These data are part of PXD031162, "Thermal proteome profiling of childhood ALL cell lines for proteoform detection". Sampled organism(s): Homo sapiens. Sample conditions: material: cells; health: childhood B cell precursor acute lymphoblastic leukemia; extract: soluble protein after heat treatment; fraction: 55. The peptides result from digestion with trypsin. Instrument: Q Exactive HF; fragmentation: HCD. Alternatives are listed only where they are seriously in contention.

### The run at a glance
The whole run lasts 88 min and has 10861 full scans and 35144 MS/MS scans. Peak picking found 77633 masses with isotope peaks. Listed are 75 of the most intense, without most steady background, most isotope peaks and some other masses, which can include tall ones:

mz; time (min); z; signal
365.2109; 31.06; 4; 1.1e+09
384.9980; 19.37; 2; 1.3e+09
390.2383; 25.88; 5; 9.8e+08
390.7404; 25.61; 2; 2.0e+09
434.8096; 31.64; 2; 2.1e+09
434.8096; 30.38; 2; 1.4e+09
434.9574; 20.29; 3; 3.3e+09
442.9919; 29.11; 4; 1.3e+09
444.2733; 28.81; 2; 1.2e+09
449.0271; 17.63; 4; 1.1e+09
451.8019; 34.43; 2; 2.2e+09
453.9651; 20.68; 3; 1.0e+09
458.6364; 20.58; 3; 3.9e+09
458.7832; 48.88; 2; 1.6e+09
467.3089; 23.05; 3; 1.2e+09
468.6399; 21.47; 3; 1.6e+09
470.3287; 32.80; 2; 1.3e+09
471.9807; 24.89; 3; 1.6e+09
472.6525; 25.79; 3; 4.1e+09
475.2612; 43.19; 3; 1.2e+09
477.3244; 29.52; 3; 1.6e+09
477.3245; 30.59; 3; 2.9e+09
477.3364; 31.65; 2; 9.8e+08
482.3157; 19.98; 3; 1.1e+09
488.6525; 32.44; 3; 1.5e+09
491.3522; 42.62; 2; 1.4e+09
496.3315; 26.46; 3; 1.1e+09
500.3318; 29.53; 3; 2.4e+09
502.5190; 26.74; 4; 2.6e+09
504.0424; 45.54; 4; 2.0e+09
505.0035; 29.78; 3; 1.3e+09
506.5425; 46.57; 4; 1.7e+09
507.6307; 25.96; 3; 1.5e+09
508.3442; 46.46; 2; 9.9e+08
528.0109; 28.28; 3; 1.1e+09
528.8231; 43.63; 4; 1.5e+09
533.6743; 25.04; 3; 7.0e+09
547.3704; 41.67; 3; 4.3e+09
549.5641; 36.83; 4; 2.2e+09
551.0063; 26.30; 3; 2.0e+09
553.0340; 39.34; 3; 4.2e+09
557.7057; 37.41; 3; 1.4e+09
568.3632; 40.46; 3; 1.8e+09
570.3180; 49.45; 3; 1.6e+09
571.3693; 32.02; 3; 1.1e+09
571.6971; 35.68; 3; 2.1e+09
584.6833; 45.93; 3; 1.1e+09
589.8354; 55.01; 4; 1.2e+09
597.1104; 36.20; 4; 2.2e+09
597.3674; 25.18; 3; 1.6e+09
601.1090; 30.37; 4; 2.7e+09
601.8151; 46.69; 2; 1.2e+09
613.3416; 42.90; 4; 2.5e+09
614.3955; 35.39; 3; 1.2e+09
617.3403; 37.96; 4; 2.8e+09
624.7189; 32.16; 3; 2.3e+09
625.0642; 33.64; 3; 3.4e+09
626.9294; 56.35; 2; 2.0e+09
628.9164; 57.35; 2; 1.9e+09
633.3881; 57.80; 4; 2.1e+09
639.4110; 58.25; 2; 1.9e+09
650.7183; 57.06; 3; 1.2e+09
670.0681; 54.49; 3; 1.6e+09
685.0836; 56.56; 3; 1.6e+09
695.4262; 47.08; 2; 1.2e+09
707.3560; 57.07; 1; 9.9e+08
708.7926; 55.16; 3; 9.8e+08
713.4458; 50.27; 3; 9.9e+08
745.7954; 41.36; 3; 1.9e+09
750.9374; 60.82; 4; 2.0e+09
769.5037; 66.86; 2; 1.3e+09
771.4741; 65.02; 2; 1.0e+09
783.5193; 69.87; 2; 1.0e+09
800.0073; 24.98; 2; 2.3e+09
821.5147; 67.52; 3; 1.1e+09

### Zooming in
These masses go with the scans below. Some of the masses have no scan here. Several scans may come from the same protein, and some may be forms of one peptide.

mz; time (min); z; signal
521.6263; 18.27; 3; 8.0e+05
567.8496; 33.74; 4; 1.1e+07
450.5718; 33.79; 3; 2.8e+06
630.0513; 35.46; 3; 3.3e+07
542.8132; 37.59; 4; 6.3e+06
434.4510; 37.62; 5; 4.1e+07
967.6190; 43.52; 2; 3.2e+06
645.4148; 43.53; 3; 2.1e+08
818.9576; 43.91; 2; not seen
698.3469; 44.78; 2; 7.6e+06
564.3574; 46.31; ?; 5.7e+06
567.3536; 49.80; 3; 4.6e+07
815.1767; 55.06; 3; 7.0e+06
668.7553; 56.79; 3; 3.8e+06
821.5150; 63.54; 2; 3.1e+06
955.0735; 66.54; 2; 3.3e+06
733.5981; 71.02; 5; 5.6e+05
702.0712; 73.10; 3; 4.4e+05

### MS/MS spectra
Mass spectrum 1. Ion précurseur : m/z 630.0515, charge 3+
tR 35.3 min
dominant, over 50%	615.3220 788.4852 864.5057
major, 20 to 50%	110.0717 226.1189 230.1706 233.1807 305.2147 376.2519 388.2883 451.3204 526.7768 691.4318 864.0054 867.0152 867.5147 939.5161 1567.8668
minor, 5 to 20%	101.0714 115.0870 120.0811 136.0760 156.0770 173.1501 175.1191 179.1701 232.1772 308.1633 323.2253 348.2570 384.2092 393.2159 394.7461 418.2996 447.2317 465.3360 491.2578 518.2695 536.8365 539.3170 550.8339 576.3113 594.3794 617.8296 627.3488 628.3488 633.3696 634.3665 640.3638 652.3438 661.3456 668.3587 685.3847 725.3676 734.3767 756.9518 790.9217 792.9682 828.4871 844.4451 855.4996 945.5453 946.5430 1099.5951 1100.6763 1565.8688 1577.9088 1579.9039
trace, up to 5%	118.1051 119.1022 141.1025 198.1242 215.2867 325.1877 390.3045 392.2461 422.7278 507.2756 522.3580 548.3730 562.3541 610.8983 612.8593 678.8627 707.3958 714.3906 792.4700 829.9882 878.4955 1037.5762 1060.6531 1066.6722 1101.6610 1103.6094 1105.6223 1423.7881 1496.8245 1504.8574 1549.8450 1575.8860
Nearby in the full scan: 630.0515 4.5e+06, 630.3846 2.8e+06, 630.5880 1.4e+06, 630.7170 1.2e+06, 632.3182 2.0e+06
Likeliest peptide: (+304.21)-AYEK(+304.21)PPE(+14.02)K(+304.21) (confidence 0.90)
Peaks accounted for: y1 451.3204, y2 594.3794, y3 691.4318, y4 788.4852, y4 2+ 394.7461, y5 2+ 610.8983, y7 2+ 756.9518, b1 376.2519, b2 539.3170, b3 668.3587, b4 2+ 550.8339, a1 348.2570, a3 640.3638, imm. Y 136.0760, whole tag 305.2147

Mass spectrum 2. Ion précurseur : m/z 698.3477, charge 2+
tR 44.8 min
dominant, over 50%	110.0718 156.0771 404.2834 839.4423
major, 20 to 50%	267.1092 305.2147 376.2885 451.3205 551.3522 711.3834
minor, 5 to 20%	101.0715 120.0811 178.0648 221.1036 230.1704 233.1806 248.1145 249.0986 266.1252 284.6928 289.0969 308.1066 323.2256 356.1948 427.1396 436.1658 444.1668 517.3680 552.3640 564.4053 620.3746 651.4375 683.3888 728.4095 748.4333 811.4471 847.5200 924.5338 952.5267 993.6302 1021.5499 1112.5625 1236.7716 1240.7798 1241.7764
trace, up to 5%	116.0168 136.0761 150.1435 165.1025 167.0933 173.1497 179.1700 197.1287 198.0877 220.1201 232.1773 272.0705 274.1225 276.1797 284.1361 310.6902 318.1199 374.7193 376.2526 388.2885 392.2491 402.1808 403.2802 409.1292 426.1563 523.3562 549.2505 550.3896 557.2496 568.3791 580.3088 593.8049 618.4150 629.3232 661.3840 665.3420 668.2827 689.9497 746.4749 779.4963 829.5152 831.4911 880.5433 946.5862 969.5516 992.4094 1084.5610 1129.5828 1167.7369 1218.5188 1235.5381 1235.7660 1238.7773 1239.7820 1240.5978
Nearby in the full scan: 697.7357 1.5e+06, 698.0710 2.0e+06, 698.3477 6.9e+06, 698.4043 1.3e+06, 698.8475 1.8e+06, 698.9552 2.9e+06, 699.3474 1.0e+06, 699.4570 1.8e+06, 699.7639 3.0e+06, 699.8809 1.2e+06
Likeliest peptide: (+304.21)-VFC(+57.02)QIC(+57.02)QH (confidence 0.99)
Peaks accounted for: y1 156.0771, y2 284.1361, y3 444.1668, y4 557.2496, y7 992.4094, b1 404.2834, b2 551.3522, b3 711.3834, b4 839.4423, b5 952.5267, b6 1112.5625, y2-H2O 266.1252, y2-NH3 267.1092, y3-H2O 426.1563, y3-NH3 427.1396, y5-NH3 668.2827, a1 376.2885, a2 523.3562, a3 683.3888, a4 811.4471, a5 924.5338, a6 1084.5610, IC(+57.02) internal 274.1225, C(+57.02)Q internal 289.0969, FC(+57.02) internal 308.1066, C(+57.02)QI internal 402.1808, FC(+57.02)Q internal 436.1658, FC(+57.02)QI internal 549.2505, imm. Q 101.0715, imm. H 110.0718, imm. F 120.0811, whole tag 305.2147

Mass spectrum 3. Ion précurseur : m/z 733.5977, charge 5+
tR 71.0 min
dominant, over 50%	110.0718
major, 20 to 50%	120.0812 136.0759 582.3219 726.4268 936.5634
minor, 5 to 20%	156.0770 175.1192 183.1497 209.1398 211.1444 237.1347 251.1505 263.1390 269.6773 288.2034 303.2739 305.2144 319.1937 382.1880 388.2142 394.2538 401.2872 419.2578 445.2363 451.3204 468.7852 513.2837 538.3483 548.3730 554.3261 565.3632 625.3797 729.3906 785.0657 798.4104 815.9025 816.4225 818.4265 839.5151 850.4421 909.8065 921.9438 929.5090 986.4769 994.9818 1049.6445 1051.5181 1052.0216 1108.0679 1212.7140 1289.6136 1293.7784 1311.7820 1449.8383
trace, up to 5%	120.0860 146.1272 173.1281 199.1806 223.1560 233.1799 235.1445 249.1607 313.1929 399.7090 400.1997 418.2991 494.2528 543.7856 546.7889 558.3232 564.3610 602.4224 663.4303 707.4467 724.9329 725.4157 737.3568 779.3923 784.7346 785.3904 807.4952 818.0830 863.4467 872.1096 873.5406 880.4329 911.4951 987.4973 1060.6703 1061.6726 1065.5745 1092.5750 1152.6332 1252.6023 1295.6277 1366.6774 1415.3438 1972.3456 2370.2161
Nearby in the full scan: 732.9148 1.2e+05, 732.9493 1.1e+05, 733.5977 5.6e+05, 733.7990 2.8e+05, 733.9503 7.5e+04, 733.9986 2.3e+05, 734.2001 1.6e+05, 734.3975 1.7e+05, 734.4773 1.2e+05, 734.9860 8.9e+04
Likeliest peptide: (+304.21)-NYFSLYC(+57.02)LHQETQLIHVYLPLTSHILR with an M+1 precursor (confidence 0.99)
Peaks accounted for: y1 175.1192, y2 288.2034, y3 401.2872, y4 538.3483, y4 2+ 269.6773, y5 625.3797, y5 2+ 313.1929, y6 726.4268, y7 839.5151, y8 936.5634, y8 2+ 468.7852, y9 1049.6445, y10 1212.7140, y11 1311.7820, b1 419.2578, b2 582.3219, b3 729.3906, b4 816.4225, b5 929.5090, b6 1092.5750, b7 1252.6023, b10 2+ 815.9025, b11 2+ 880.4329, b13 2+ 994.9818, b14 2+ 1051.5181, b15 2+ 1108.0679, b16 3+ 784.7346, b18 3+ 872.1096, b19 3+ 909.8065, y11-H2O 1293.7784, b4-H2O 798.4104, b5-H2O 911.4951, b12-H2O 2+ 921.9438, b13-NH3 2+ 986.4769, a2 554.3261, LP-CO internal 183.1497, HV-CO internal 209.1398, LP internal 211.1444, LH-CO internal 223.1560, VY-CO internal 235.1445, HV internal 237.1347, LH internal 251.1505, VY internal 263.1390, HVY internal 400.1997, IHVY internal 513.2837, imm. H 110.0718, imm. F 120.0812, imm. Y 136.0759, whole tag 305.2144, b16 3+ 13C 785.0657, b14 2+ 13C 1052.0216

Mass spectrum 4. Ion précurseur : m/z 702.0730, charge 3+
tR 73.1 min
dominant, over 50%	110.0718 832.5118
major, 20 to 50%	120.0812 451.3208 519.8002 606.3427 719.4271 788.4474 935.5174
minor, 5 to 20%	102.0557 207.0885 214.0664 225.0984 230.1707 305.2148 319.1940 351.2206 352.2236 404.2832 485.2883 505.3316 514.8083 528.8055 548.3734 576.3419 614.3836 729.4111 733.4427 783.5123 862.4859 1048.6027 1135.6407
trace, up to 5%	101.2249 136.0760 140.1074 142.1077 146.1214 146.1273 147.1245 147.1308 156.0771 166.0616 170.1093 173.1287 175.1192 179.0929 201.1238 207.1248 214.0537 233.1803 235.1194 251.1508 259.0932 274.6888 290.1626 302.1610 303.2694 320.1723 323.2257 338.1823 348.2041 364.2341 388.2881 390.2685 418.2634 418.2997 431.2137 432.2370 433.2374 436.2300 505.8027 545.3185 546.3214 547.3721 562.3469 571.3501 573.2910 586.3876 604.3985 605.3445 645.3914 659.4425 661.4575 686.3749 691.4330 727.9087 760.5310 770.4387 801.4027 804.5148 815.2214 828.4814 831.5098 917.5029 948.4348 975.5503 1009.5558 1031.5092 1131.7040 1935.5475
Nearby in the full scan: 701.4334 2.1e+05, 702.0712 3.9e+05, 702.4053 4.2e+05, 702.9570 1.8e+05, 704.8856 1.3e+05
Likeliest peptide: (+304.21)-VSDILHSIFSSYK(+304.21) (confidence 0.98)
Peaks accounted for: y1 451.3208, y2 614.3836, y4 788.4474, y5 935.5174, y6 1048.6027, y7 1135.6407, b1 404.2832, b3 606.3427, b4 719.4271, b5 832.5118, b6 2+ 485.2883, b7 2+ 528.8055, y4-H2O 770.4387, y5-H2O 917.5029, b7-H2O 2+ 519.8002, b8-H2O 2+ 576.3419, a4 691.4330, a5 804.5148, SI-CO internal 173.1287, SI internal 201.1238, HS-H2O internal 207.0885, HS internal 225.0984, LH internal 251.1508, LHS-H2O internal 320.1723, LHS internal 338.1823, ILH internal 364.2341, imm. H 110.0718, imm. F 120.0812, imm. Y 136.0760, whole tag 305.2148

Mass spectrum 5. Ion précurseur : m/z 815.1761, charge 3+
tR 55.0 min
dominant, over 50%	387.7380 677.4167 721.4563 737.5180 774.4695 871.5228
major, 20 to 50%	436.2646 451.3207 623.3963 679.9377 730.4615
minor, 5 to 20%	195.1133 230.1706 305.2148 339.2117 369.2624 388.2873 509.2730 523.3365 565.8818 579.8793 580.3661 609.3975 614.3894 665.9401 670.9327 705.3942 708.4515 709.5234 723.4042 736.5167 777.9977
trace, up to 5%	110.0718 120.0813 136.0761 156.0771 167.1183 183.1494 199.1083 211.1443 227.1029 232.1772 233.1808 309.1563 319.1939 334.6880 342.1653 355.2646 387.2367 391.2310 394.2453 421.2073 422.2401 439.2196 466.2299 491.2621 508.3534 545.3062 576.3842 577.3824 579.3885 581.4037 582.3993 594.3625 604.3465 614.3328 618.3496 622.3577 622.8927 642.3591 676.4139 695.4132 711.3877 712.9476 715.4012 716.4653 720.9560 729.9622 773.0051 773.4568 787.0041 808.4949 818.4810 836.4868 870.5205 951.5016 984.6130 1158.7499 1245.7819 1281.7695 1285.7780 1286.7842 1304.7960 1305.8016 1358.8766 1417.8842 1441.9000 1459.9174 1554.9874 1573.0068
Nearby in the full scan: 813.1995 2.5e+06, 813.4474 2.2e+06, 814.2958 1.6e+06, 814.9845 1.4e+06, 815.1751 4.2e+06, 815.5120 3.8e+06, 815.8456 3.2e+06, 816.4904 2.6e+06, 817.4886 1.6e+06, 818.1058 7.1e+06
Likeliest peptide: (+304.21)-K(+304.21)PPNLSITIPPPEK(+304.21) (confidence 0.99)
Peaks accounted for: y1 451.3207, y2 580.3661, y3 677.4167, y3 2+ 339.2117, y4 774.4695, y4 2+ 387.7380, y5 871.5228, y5 2+ 436.2646, y6 984.6130, y9 1285.7780, b1 737.5180, b1 2+ 369.2624, b4 2+ 523.3365, b5 1158.7499, b5 2+ 579.8793, b6 1245.7819, b6 2+ 623.3963, b7 1358.8766, b7 2+ 679.9377, b8 1459.9174, b8 2+ 730.4615, b9 1573.0068, b9 2+ 787.0041, b6-H2O 2+ 614.3894, b7-H2O 2+ 670.9327, b8-H2O 1441.9000, b8-H2O 2+ 721.4563, b9-H2O 1554.9874, b9-H2O 2+ 777.9977, a1 709.5234, PP-CO internal 167.1183, IP-CO internal 183.1494, PP internal 195.1133, PE-CO internal 199.1083, IP internal 211.1443, PE internal 227.1029, PPN internal 309.1563, PPPE internal 421.2073, PPNL internal 422.2401, PPNLS internal 509.2730, PPNLSI internal 622.3577, whole tag 305.2148, y9 13C 1286.7842

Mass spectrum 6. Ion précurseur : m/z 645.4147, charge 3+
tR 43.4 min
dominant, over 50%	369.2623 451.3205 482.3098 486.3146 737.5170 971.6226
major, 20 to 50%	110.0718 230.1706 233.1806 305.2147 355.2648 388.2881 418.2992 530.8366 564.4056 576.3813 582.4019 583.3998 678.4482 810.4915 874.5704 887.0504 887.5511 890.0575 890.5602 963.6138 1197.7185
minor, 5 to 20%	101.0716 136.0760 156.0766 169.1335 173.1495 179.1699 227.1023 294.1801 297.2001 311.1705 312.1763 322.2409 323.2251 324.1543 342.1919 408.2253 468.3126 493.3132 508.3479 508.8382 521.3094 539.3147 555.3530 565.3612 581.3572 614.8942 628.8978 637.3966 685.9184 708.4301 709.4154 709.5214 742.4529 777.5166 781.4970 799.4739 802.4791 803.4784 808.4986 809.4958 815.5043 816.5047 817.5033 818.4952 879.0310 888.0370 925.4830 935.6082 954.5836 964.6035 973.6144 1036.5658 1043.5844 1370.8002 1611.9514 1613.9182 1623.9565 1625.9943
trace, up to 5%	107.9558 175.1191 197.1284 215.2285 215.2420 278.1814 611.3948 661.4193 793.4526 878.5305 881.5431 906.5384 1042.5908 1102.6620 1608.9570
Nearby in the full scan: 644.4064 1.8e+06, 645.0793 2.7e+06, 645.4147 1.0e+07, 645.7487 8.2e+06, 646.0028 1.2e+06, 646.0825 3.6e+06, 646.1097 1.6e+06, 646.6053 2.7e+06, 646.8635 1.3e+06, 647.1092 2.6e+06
Likeliest peptide: (+304.21)-K(+304.21)PEPPVNLK(+304.21) (confidence 0.99)
Peaks accounted for: y1 451.3205, y2 564.4056, y3 678.4482, y4 777.5166, y5 874.5704, y6 971.6226, y6 2+ 486.3146, y8 1197.7185, b1 737.5170, b1 2+ 369.2623, b3 963.6138, b3 2+ 482.3098, b4 2+ 530.8366, b6 2+ 628.8978, b7 2+ 685.9184, y3-NH3 661.4193, a1 709.5214, PV-CO internal 169.1335, PV internal 197.1284, PE internal 227.1023, PPV internal 294.1801, PVN internal 311.1705, PEP internal 324.1543, PPVN internal 408.2253, PPVNL internal 521.3094, whole tag 305.2147

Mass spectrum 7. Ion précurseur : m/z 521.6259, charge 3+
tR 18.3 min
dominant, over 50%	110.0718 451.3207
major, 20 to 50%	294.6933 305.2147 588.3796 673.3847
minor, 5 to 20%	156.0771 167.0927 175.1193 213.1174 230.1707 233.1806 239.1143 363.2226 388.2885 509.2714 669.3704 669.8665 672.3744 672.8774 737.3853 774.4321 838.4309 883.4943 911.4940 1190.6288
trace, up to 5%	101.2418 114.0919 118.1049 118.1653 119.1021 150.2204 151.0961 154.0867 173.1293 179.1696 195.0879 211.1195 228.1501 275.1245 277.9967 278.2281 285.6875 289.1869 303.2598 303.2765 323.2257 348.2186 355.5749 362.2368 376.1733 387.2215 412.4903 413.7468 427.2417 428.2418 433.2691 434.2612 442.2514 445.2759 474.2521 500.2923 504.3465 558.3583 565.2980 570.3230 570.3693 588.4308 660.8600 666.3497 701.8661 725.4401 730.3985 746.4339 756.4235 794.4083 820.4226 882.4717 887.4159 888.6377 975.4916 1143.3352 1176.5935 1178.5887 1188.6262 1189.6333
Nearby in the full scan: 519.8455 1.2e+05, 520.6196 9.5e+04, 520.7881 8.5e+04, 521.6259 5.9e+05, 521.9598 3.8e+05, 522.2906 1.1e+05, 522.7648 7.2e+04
Likeliest peptide: (+304.21)-GM(+15.99)LDTHHK(+304.21) (confidence 0.99)
Peaks accounted for: y1 451.3207, y2 588.3796, y2 2+ 294.6933, y3 725.4401, y3 2+ 363.2226, y4 2+ 413.7468, b1 362.2368, b2 509.2714, b4 737.3853, b5 838.4309, b6 975.4916, y2-H2O 570.3693, b2-CH4SO 445.2759, b3-CH4SO 558.3583, b4-CH4SO 673.3847, b5-CH4SO 774.4321, b5-H2O 820.4226, b6-CH4SO 911.4940, precursor-CH4SO 3+ 500.2923, TH-CO internal 211.1195, TH internal 239.1143, HH internal 275.1245, THH internal 376.1733, imm. H 110.0718, whole tag 305.2147

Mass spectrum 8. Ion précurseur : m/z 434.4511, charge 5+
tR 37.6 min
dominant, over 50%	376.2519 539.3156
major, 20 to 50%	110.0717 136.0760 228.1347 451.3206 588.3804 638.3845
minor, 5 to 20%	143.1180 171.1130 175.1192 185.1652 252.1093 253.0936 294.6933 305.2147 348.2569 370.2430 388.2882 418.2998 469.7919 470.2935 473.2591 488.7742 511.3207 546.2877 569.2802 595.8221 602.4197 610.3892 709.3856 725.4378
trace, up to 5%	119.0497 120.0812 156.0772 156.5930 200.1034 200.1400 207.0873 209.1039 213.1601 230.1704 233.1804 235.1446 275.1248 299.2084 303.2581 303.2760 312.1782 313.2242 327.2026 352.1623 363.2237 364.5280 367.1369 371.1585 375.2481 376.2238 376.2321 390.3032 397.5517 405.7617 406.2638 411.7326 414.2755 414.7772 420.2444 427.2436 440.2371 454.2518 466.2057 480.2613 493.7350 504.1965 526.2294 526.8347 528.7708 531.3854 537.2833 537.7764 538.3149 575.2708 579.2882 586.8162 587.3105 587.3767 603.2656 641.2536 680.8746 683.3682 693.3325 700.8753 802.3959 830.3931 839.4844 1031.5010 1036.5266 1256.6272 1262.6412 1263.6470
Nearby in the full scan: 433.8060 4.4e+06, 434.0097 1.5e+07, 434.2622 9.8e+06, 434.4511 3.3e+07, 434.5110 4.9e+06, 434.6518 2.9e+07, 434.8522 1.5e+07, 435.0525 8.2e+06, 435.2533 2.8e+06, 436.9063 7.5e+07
Likeliest peptide: (+304.21)-AYVIGGLVDHNHHK(+304.21) (confidence 0.99)
Peaks accounted for: y1 451.3206, y2 588.3804, y2 2+ 294.6933, y3 725.4378, y3 2+ 363.2237, y4 839.4844, y4 2+ 420.2444, y5 2+ 488.7742, y6 2+ 546.2877, y6 3+ 364.5280, y7 2+ 595.8221, y7 3+ 397.5517, y9 2+ 680.8746, y9 3+ 454.2518, y10 2+ 709.3856, y10 3+ 473.2591, b1 376.2519, b2 539.3156, b3 638.3845, y4-NH3 2+ 411.7326, y5-NH3 2+ 480.2613, y6-H2O 2+ 537.2833, y6-NH3 2+ 537.7764, y7-H2O 2+ 586.8162, y7-NH3 2+ 587.3105, y10-NH3 2+ 700.8753, a1 348.2569, a2 511.3207, a3 610.3892, IG-CO internal 143.1180, IG internal 171.1130, VI-CO internal 185.1652, VI internal 213.1601, IGG internal 228.1347, HN internal 252.1093, DH internal 253.0936, HH internal 275.1248, VIGG internal 327.2026, VDH internal 352.1623, DHN internal 367.1369, YVI internal 376.2238, VDHN internal 466.2057, DHNH internal 504.1965, HNHH internal 526.2294, imm. H 110.0717, imm. Y 136.0760, whole tag 305.2147

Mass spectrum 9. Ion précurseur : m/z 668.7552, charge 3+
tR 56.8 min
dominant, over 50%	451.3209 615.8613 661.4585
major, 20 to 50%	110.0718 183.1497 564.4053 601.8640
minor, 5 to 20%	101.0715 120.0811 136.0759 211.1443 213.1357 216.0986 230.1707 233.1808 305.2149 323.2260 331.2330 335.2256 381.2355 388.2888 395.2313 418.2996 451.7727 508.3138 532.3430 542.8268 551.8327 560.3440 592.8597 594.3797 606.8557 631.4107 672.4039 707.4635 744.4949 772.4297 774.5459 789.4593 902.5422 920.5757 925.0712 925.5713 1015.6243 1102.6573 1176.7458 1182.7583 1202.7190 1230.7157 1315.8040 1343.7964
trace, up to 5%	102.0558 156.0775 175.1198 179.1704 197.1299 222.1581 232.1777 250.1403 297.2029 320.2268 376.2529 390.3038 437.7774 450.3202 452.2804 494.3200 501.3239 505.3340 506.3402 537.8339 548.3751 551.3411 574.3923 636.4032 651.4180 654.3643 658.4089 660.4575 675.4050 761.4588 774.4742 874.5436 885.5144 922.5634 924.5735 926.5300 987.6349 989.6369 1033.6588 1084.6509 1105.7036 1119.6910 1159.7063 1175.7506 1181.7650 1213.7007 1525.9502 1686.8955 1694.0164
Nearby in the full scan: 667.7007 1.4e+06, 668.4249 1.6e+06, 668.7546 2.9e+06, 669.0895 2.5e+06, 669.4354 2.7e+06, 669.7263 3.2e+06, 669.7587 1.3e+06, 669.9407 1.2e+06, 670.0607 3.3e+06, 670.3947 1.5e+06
Likeliest peptide: (+304.21)-RAQEILSQLPIK(+304.21) (confidence 0.99)
Peaks accounted for: y1 451.3209, y2 564.4053, y3 661.4585, y3 2+ 331.2330, y4 774.5459, y6 989.6369, b4 789.4593, b4 2+ 395.2313, b5 902.5422, b5 2+ 451.7727, b6 1015.6243, b6 2+ 508.3138, b7 1102.6573, b7 2+ 551.8327, b8 1230.7157, b8 2+ 615.8613, b9 1343.7964, b9 2+ 672.4039, b4-NH3 772.4297, b5-NH3 885.5144, b7-H2O 1084.6509, b7-H2O 2+ 542.8268, b8-H2O 2+ 606.8557, a4 761.4588, a5 874.5436, a6 987.6349, a8 1202.7190, a9 1315.8040, LP-CO internal 183.1497, LP internal 211.1443, SQ internal 216.0986, imm. Q 101.0715, imm. E 102.0558, whole tag 305.2149

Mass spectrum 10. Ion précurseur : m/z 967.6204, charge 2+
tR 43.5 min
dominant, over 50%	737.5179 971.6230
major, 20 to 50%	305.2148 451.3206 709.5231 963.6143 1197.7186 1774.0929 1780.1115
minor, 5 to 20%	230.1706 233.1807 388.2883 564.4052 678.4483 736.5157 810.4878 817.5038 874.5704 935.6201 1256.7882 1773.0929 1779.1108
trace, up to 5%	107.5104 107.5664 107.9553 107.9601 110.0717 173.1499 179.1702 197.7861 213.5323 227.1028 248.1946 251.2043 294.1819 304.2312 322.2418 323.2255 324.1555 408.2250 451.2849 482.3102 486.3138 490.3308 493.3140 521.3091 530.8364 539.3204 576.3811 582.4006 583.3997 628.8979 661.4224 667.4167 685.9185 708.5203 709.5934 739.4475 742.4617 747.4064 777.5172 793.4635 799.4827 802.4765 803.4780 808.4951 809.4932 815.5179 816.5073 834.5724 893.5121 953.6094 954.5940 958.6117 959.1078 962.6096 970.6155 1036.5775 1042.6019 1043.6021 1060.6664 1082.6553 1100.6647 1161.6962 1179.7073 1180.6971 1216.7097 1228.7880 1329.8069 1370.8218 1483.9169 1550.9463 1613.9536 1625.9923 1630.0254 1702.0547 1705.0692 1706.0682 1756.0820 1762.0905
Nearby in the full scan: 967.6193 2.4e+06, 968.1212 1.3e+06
The same neutral mass as scan 6, at another charge and at about the same time. Recurring here: scan 6's y1, y2, y3, y4, y5, y6, y6 2+ and y8.
Likeliest peptide: (+304.21)-K(+304.21)PEPPVNLK(+304.21) (confidence 0.99)
Peaks accounted for: y1 451.3206, y2 564.4052, y3 678.4483, y4 777.5172, y5 874.5704, y6 971.6230, y6 2+ 486.3138, y7 1100.6647, y8 1197.7186, b1 737.5179, b2 834.5724, b3 963.6143, b4 1060.6664, b4 2+ 530.8364, b6 1256.7882, b6 2+ 628.8979, b7 1370.8218, b7 2+ 685.9185, b8 1483.9169, b8 2+ 742.4617, y3-NH3 661.4224, y6-NH3 954.5940, y7-H2O 1082.6553, y8-H2O 1179.7073, y8-NH3 1180.6971, a1 709.5231, a3 935.6201, a6 1228.7880, precursor-H2O 2+ 958.6117, precursor-NH3 2+ 959.1078, PE internal 227.1028, PPV internal 294.1819, PEP internal 324.1555, PPVN internal 408.2250, PPVNL internal 521.3091, whole tag 305.2148

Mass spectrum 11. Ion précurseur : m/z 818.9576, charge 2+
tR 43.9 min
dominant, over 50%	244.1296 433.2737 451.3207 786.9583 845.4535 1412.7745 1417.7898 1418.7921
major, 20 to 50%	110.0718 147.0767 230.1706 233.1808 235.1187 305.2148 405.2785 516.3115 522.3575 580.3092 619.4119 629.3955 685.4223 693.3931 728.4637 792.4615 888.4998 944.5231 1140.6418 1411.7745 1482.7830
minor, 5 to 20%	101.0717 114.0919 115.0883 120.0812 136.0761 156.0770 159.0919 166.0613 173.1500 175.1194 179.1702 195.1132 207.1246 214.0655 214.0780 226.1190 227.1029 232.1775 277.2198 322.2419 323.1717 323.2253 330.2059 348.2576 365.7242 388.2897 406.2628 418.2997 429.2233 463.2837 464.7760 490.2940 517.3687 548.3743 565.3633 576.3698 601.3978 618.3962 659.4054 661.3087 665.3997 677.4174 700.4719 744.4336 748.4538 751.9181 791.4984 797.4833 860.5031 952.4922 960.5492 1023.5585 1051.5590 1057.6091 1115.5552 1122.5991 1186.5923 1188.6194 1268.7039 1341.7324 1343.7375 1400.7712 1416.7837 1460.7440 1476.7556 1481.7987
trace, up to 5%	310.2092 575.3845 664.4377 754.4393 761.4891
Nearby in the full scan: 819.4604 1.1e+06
Likeliest peptide: (+304.21)-QM(+15.99)LVC(+57.02)YAK(+304.21) (confidence 0.99)
Peaks accounted for: y1 451.3207, y2 522.3575, y3 685.4223, y4 845.4535, y5 944.5231, y6 1057.6091, b1 433.2737, b2 580.3092, b3 693.3931, b4 792.4615, b5 952.4922, b6 1115.5552, b7 1186.5923, y7-CH4SO 1140.6418, b2-CH4SO 516.3115, b3-CH4SO 629.3955, b4-CH4SO 728.4637, b5-CH4SO 888.4998, b6-CH4SO 1051.5590, b7-CH4SO 1122.5991, a1 405.2785, a3 665.3997, precursor-CH4SO 2+ 786.9583, imm. Q 101.0717, imm. Y 136.0761, whole tag 305.2148

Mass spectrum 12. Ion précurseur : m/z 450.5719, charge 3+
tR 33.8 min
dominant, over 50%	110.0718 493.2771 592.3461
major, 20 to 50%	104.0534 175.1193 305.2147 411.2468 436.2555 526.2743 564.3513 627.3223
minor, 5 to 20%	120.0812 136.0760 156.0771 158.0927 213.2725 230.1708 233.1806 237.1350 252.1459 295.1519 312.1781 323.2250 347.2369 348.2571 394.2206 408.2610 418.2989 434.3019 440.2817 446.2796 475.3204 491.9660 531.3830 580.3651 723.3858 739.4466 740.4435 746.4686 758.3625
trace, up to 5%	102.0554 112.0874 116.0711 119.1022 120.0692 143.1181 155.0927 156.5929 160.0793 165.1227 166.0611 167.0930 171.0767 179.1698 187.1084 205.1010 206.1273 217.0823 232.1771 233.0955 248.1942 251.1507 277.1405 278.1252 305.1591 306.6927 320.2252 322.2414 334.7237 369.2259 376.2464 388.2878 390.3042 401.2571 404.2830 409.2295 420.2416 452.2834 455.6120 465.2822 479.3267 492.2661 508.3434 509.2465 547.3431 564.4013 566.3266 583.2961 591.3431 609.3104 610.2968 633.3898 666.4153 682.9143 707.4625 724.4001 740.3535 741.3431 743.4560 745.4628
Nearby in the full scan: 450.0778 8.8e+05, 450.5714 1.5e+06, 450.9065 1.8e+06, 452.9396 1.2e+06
Likeliest peptide: (+304.21)-MGVMTDVHR (confidence 0.99)
Peaks accounted for: y1 175.1193, y2 312.1781, y2 2+ 156.5929, y3 411.2468, y3 2+ 206.1273, y4 526.2743, y5 627.3223, y6 758.3625, b1 436.2555, b2 493.2771, b3 592.3461, b4 723.3858, y1-NH3 158.0927, y2-NH3 295.1519, y3-NH3 394.2206, y4-NH3 509.2465, y5-H2O 609.3104, y5-NH3 610.2968, y5-H2O 2+ 305.1591, y6-H2O 740.3535, y6-NH3 741.3431, a1 408.2610, a2 465.2822, a3 564.3513, MT-CO internal 205.1010, TD internal 217.0823, MT internal 233.0955, VH internal 237.1350, imm. M 104.0534, imm. H 110.0718, imm. R-NH3 112.0874, whole tag 305.2147

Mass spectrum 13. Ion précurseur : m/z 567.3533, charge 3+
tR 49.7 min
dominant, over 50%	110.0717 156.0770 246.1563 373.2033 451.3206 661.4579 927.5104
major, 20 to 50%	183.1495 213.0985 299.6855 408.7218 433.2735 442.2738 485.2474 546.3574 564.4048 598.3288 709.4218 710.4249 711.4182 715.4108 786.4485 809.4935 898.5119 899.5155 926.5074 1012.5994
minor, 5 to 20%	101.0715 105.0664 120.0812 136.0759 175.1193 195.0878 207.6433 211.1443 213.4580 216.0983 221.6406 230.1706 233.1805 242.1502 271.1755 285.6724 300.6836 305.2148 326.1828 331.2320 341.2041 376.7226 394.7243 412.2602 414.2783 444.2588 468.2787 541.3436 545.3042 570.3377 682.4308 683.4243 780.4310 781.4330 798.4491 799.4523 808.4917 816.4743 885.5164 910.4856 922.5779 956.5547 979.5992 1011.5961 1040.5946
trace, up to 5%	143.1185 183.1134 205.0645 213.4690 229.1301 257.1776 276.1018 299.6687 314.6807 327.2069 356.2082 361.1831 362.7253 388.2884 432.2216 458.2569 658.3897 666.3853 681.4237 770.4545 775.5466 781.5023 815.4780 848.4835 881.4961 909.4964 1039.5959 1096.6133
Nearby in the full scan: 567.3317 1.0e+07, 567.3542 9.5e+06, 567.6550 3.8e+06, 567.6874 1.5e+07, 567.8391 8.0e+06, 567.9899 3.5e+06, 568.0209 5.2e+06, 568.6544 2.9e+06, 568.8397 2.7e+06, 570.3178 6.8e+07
Against scan 9, this peptide measures about 304.21 Da lighter. The peaks in common include scan 9's y1, y2, y3 and y3 2+. Shifted by that mass, divided by the ion's charge: that scan's b4 to 485.2474, b5 to 598.3288, b5 2+ to 299.6687, b6 to 711.4182, b7 to 798.4491.
Likeliest peptide: RAQEILSQLPIK(+304.21) (confidence 0.99)
Peaks accounted for: y1 451.3206, y2 564.4048, y3 661.4579, y3 2+ 331.2320, b3 356.2082, b4 485.2474, b5 598.3288, b5 2+ 299.6687, b6 711.4182, b7 798.4491, b8 926.5074, b9 1039.5959, b7-H2O 780.4310, a5 570.3377, a6 683.4243, a7 770.4545, a8 898.5119, a9 1011.5961, imm. Q 101.0715, whole tag 305.2148

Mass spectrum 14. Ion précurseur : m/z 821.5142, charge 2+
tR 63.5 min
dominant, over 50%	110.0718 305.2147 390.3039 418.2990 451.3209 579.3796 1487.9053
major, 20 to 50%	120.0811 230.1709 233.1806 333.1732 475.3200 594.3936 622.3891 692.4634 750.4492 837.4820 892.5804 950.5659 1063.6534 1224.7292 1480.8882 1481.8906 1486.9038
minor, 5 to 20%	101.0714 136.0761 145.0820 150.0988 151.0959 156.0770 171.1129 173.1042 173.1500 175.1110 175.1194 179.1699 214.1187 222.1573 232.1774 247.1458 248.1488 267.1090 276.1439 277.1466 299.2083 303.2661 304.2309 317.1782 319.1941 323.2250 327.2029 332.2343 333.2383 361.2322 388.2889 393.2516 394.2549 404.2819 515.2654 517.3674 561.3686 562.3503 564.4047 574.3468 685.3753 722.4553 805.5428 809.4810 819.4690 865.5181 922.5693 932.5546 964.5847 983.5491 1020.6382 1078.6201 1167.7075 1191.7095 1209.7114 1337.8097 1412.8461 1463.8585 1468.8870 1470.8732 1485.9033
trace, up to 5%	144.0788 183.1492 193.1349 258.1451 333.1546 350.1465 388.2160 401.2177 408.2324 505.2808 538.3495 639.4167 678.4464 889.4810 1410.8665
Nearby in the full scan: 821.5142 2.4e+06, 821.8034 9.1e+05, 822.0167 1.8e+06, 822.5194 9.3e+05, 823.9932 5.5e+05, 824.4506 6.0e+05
Likeliest peptide: (+304.21)-IGFQSLIQK(+304.21) (confidence 0.99)
Peaks accounted for: y1 451.3209, y2 579.3796, y3 692.4634, y4 805.5428, y5 892.5804, y6 1020.6382, y7 1167.7075, y8 1224.7292, b1 418.2990, b2 475.3200, b3 622.3891, b4 750.4492, b5 837.4820, b6 950.5659, b7 1063.6534, b8 1191.7095, y2-H2O 561.3686, y2-NH3 562.3503, b5-H2O 819.4690, b6-H2O 932.5546, a1 390.3039, a3 594.3936, a4 722.4553, a5 809.4810, a6 922.5693, GFQ internal 333.1546, imm. Q 101.0714, imm. F 120.0811, whole tag 305.2147

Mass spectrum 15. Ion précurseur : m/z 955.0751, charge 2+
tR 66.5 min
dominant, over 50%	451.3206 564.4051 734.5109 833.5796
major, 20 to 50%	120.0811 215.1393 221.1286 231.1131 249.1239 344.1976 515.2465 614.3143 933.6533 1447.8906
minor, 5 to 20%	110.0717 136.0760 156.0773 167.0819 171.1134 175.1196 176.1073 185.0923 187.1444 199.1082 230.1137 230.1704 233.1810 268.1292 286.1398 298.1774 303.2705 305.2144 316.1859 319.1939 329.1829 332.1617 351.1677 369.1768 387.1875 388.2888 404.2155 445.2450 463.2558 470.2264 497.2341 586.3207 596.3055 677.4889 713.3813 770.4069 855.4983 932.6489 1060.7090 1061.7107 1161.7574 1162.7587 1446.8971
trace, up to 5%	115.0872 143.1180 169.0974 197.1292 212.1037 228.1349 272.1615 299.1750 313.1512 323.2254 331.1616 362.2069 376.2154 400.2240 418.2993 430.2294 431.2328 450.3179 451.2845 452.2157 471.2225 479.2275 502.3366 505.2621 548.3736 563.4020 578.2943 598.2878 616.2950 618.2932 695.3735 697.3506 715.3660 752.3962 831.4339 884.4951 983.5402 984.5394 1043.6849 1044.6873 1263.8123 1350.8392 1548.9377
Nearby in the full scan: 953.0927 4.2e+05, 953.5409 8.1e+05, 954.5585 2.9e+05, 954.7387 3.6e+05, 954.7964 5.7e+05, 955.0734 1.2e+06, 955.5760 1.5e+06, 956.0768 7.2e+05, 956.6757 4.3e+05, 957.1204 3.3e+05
Likeliest peptide: FTITPSTTQVVGILK(+304.21) (confidence 0.99)
Peaks accounted for: y1 451.3206, y2 564.4051, y3 677.4889, y4 734.5109, y5 833.5796, y6 932.6489, y7 1060.7090, y8 1161.7574, y11 1446.8971, b2 249.1239, b3 362.2069, b4 463.2558, y7-NH3 1043.6849, b2-H2O 231.1131, b3-H2O 344.1976, b4-H2O 445.2450, b8-H2O 831.4339, a2 221.1286, GI-CO internal 143.1180, PS-H2O internal 167.0819, GI internal 171.1134, PS internal 185.0923, TI-CO internal 187.1444, TI-H2O internal 197.1292, TP internal 199.1082, TQ-H2O internal 212.1037, TI internal 215.1393, QV internal 228.1349, TQ internal 230.1137, TPS-H2O internal 268.1292, TPS internal 286.1398, TIT-H2O internal 298.1774, TTQ-H2O internal 313.1512, TIT internal 316.1859, TQV internal 329.1829, TTQ internal 331.1616, TPST internal 387.1875, TTQV internal 430.2294, PSTTQ internal 515.2465, PSTTQV internal 614.3143, imm. F 120.0811, whole tag 305.2144, y6 13C 933.6533, y7-NH3 13C 1044.6873, y8 13C 1162.7587

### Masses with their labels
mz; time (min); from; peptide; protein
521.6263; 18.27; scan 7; (+304.21)-GM(+15.99)LDTHHK(+304.21); EIF5
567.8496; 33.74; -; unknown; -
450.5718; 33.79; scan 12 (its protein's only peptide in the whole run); (+304.21)-MGVMTDVHR; NSMCE1 (rests on one peptide)
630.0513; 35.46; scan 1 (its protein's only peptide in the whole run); (+304.21)-AYEK(+304.21)PPE(+14.02)K(+304.21); ILF2 (rests on one peptide)
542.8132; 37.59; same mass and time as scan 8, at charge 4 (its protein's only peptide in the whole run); (+304.21)-AYVIGGLVDHNHHK(+304.21); TRMT10A (rests on one peptide)
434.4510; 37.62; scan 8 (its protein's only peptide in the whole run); (+304.21)-AYVIGGLVDHNHHK(+304.21); TRMT10A (rests on one peptide)
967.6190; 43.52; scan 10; (+304.21)-K(+304.21)PEPPVNLK(+304.21); SPAG9
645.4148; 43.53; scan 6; (+304.21)-K(+304.21)PEPPVNLK(+304.21); SPAG9
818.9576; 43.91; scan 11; (+304.21)-QM(+15.99)LVC(+57.02)YAK(+304.21); IPO5
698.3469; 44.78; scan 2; (+304.21)-VFC(+57.02)QIC(+57.02)QH; STAG2
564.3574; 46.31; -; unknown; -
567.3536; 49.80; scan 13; RAQEILSQLPIK(+304.21); GLRX
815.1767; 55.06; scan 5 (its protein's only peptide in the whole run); (+304.21)-K(+304.21)PPNLSITIPPPEK(+304.21); RHBDF2 (rests on one peptide)
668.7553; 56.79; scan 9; (+304.21)-RAQEILSQLPIK(+304.21); GLRX
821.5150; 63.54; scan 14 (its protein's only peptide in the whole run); (+304.21)-IGFQSLIQK(+304.21); MTMR12 (rests on one peptide)
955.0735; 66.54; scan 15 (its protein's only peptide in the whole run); FTITPSTTQVVGILK(+304.21); CAPZA2 (rests on one peptide)
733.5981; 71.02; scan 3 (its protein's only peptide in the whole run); (+304.21)-NYFSLYC(+57.02)LHQETQLIHVYLPLTSHILR with an M+1 precursor; SNX8 (rests on one peptide)
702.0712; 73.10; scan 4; (+304.21)-VSDILHSIFSSYK(+304.21); IPO5

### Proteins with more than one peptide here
- Scans 4 and 11: 2 peptides of Importin-5 (IPO5, O00410). These scans cover residues 683-690 and 842-854 of its 1097 residues.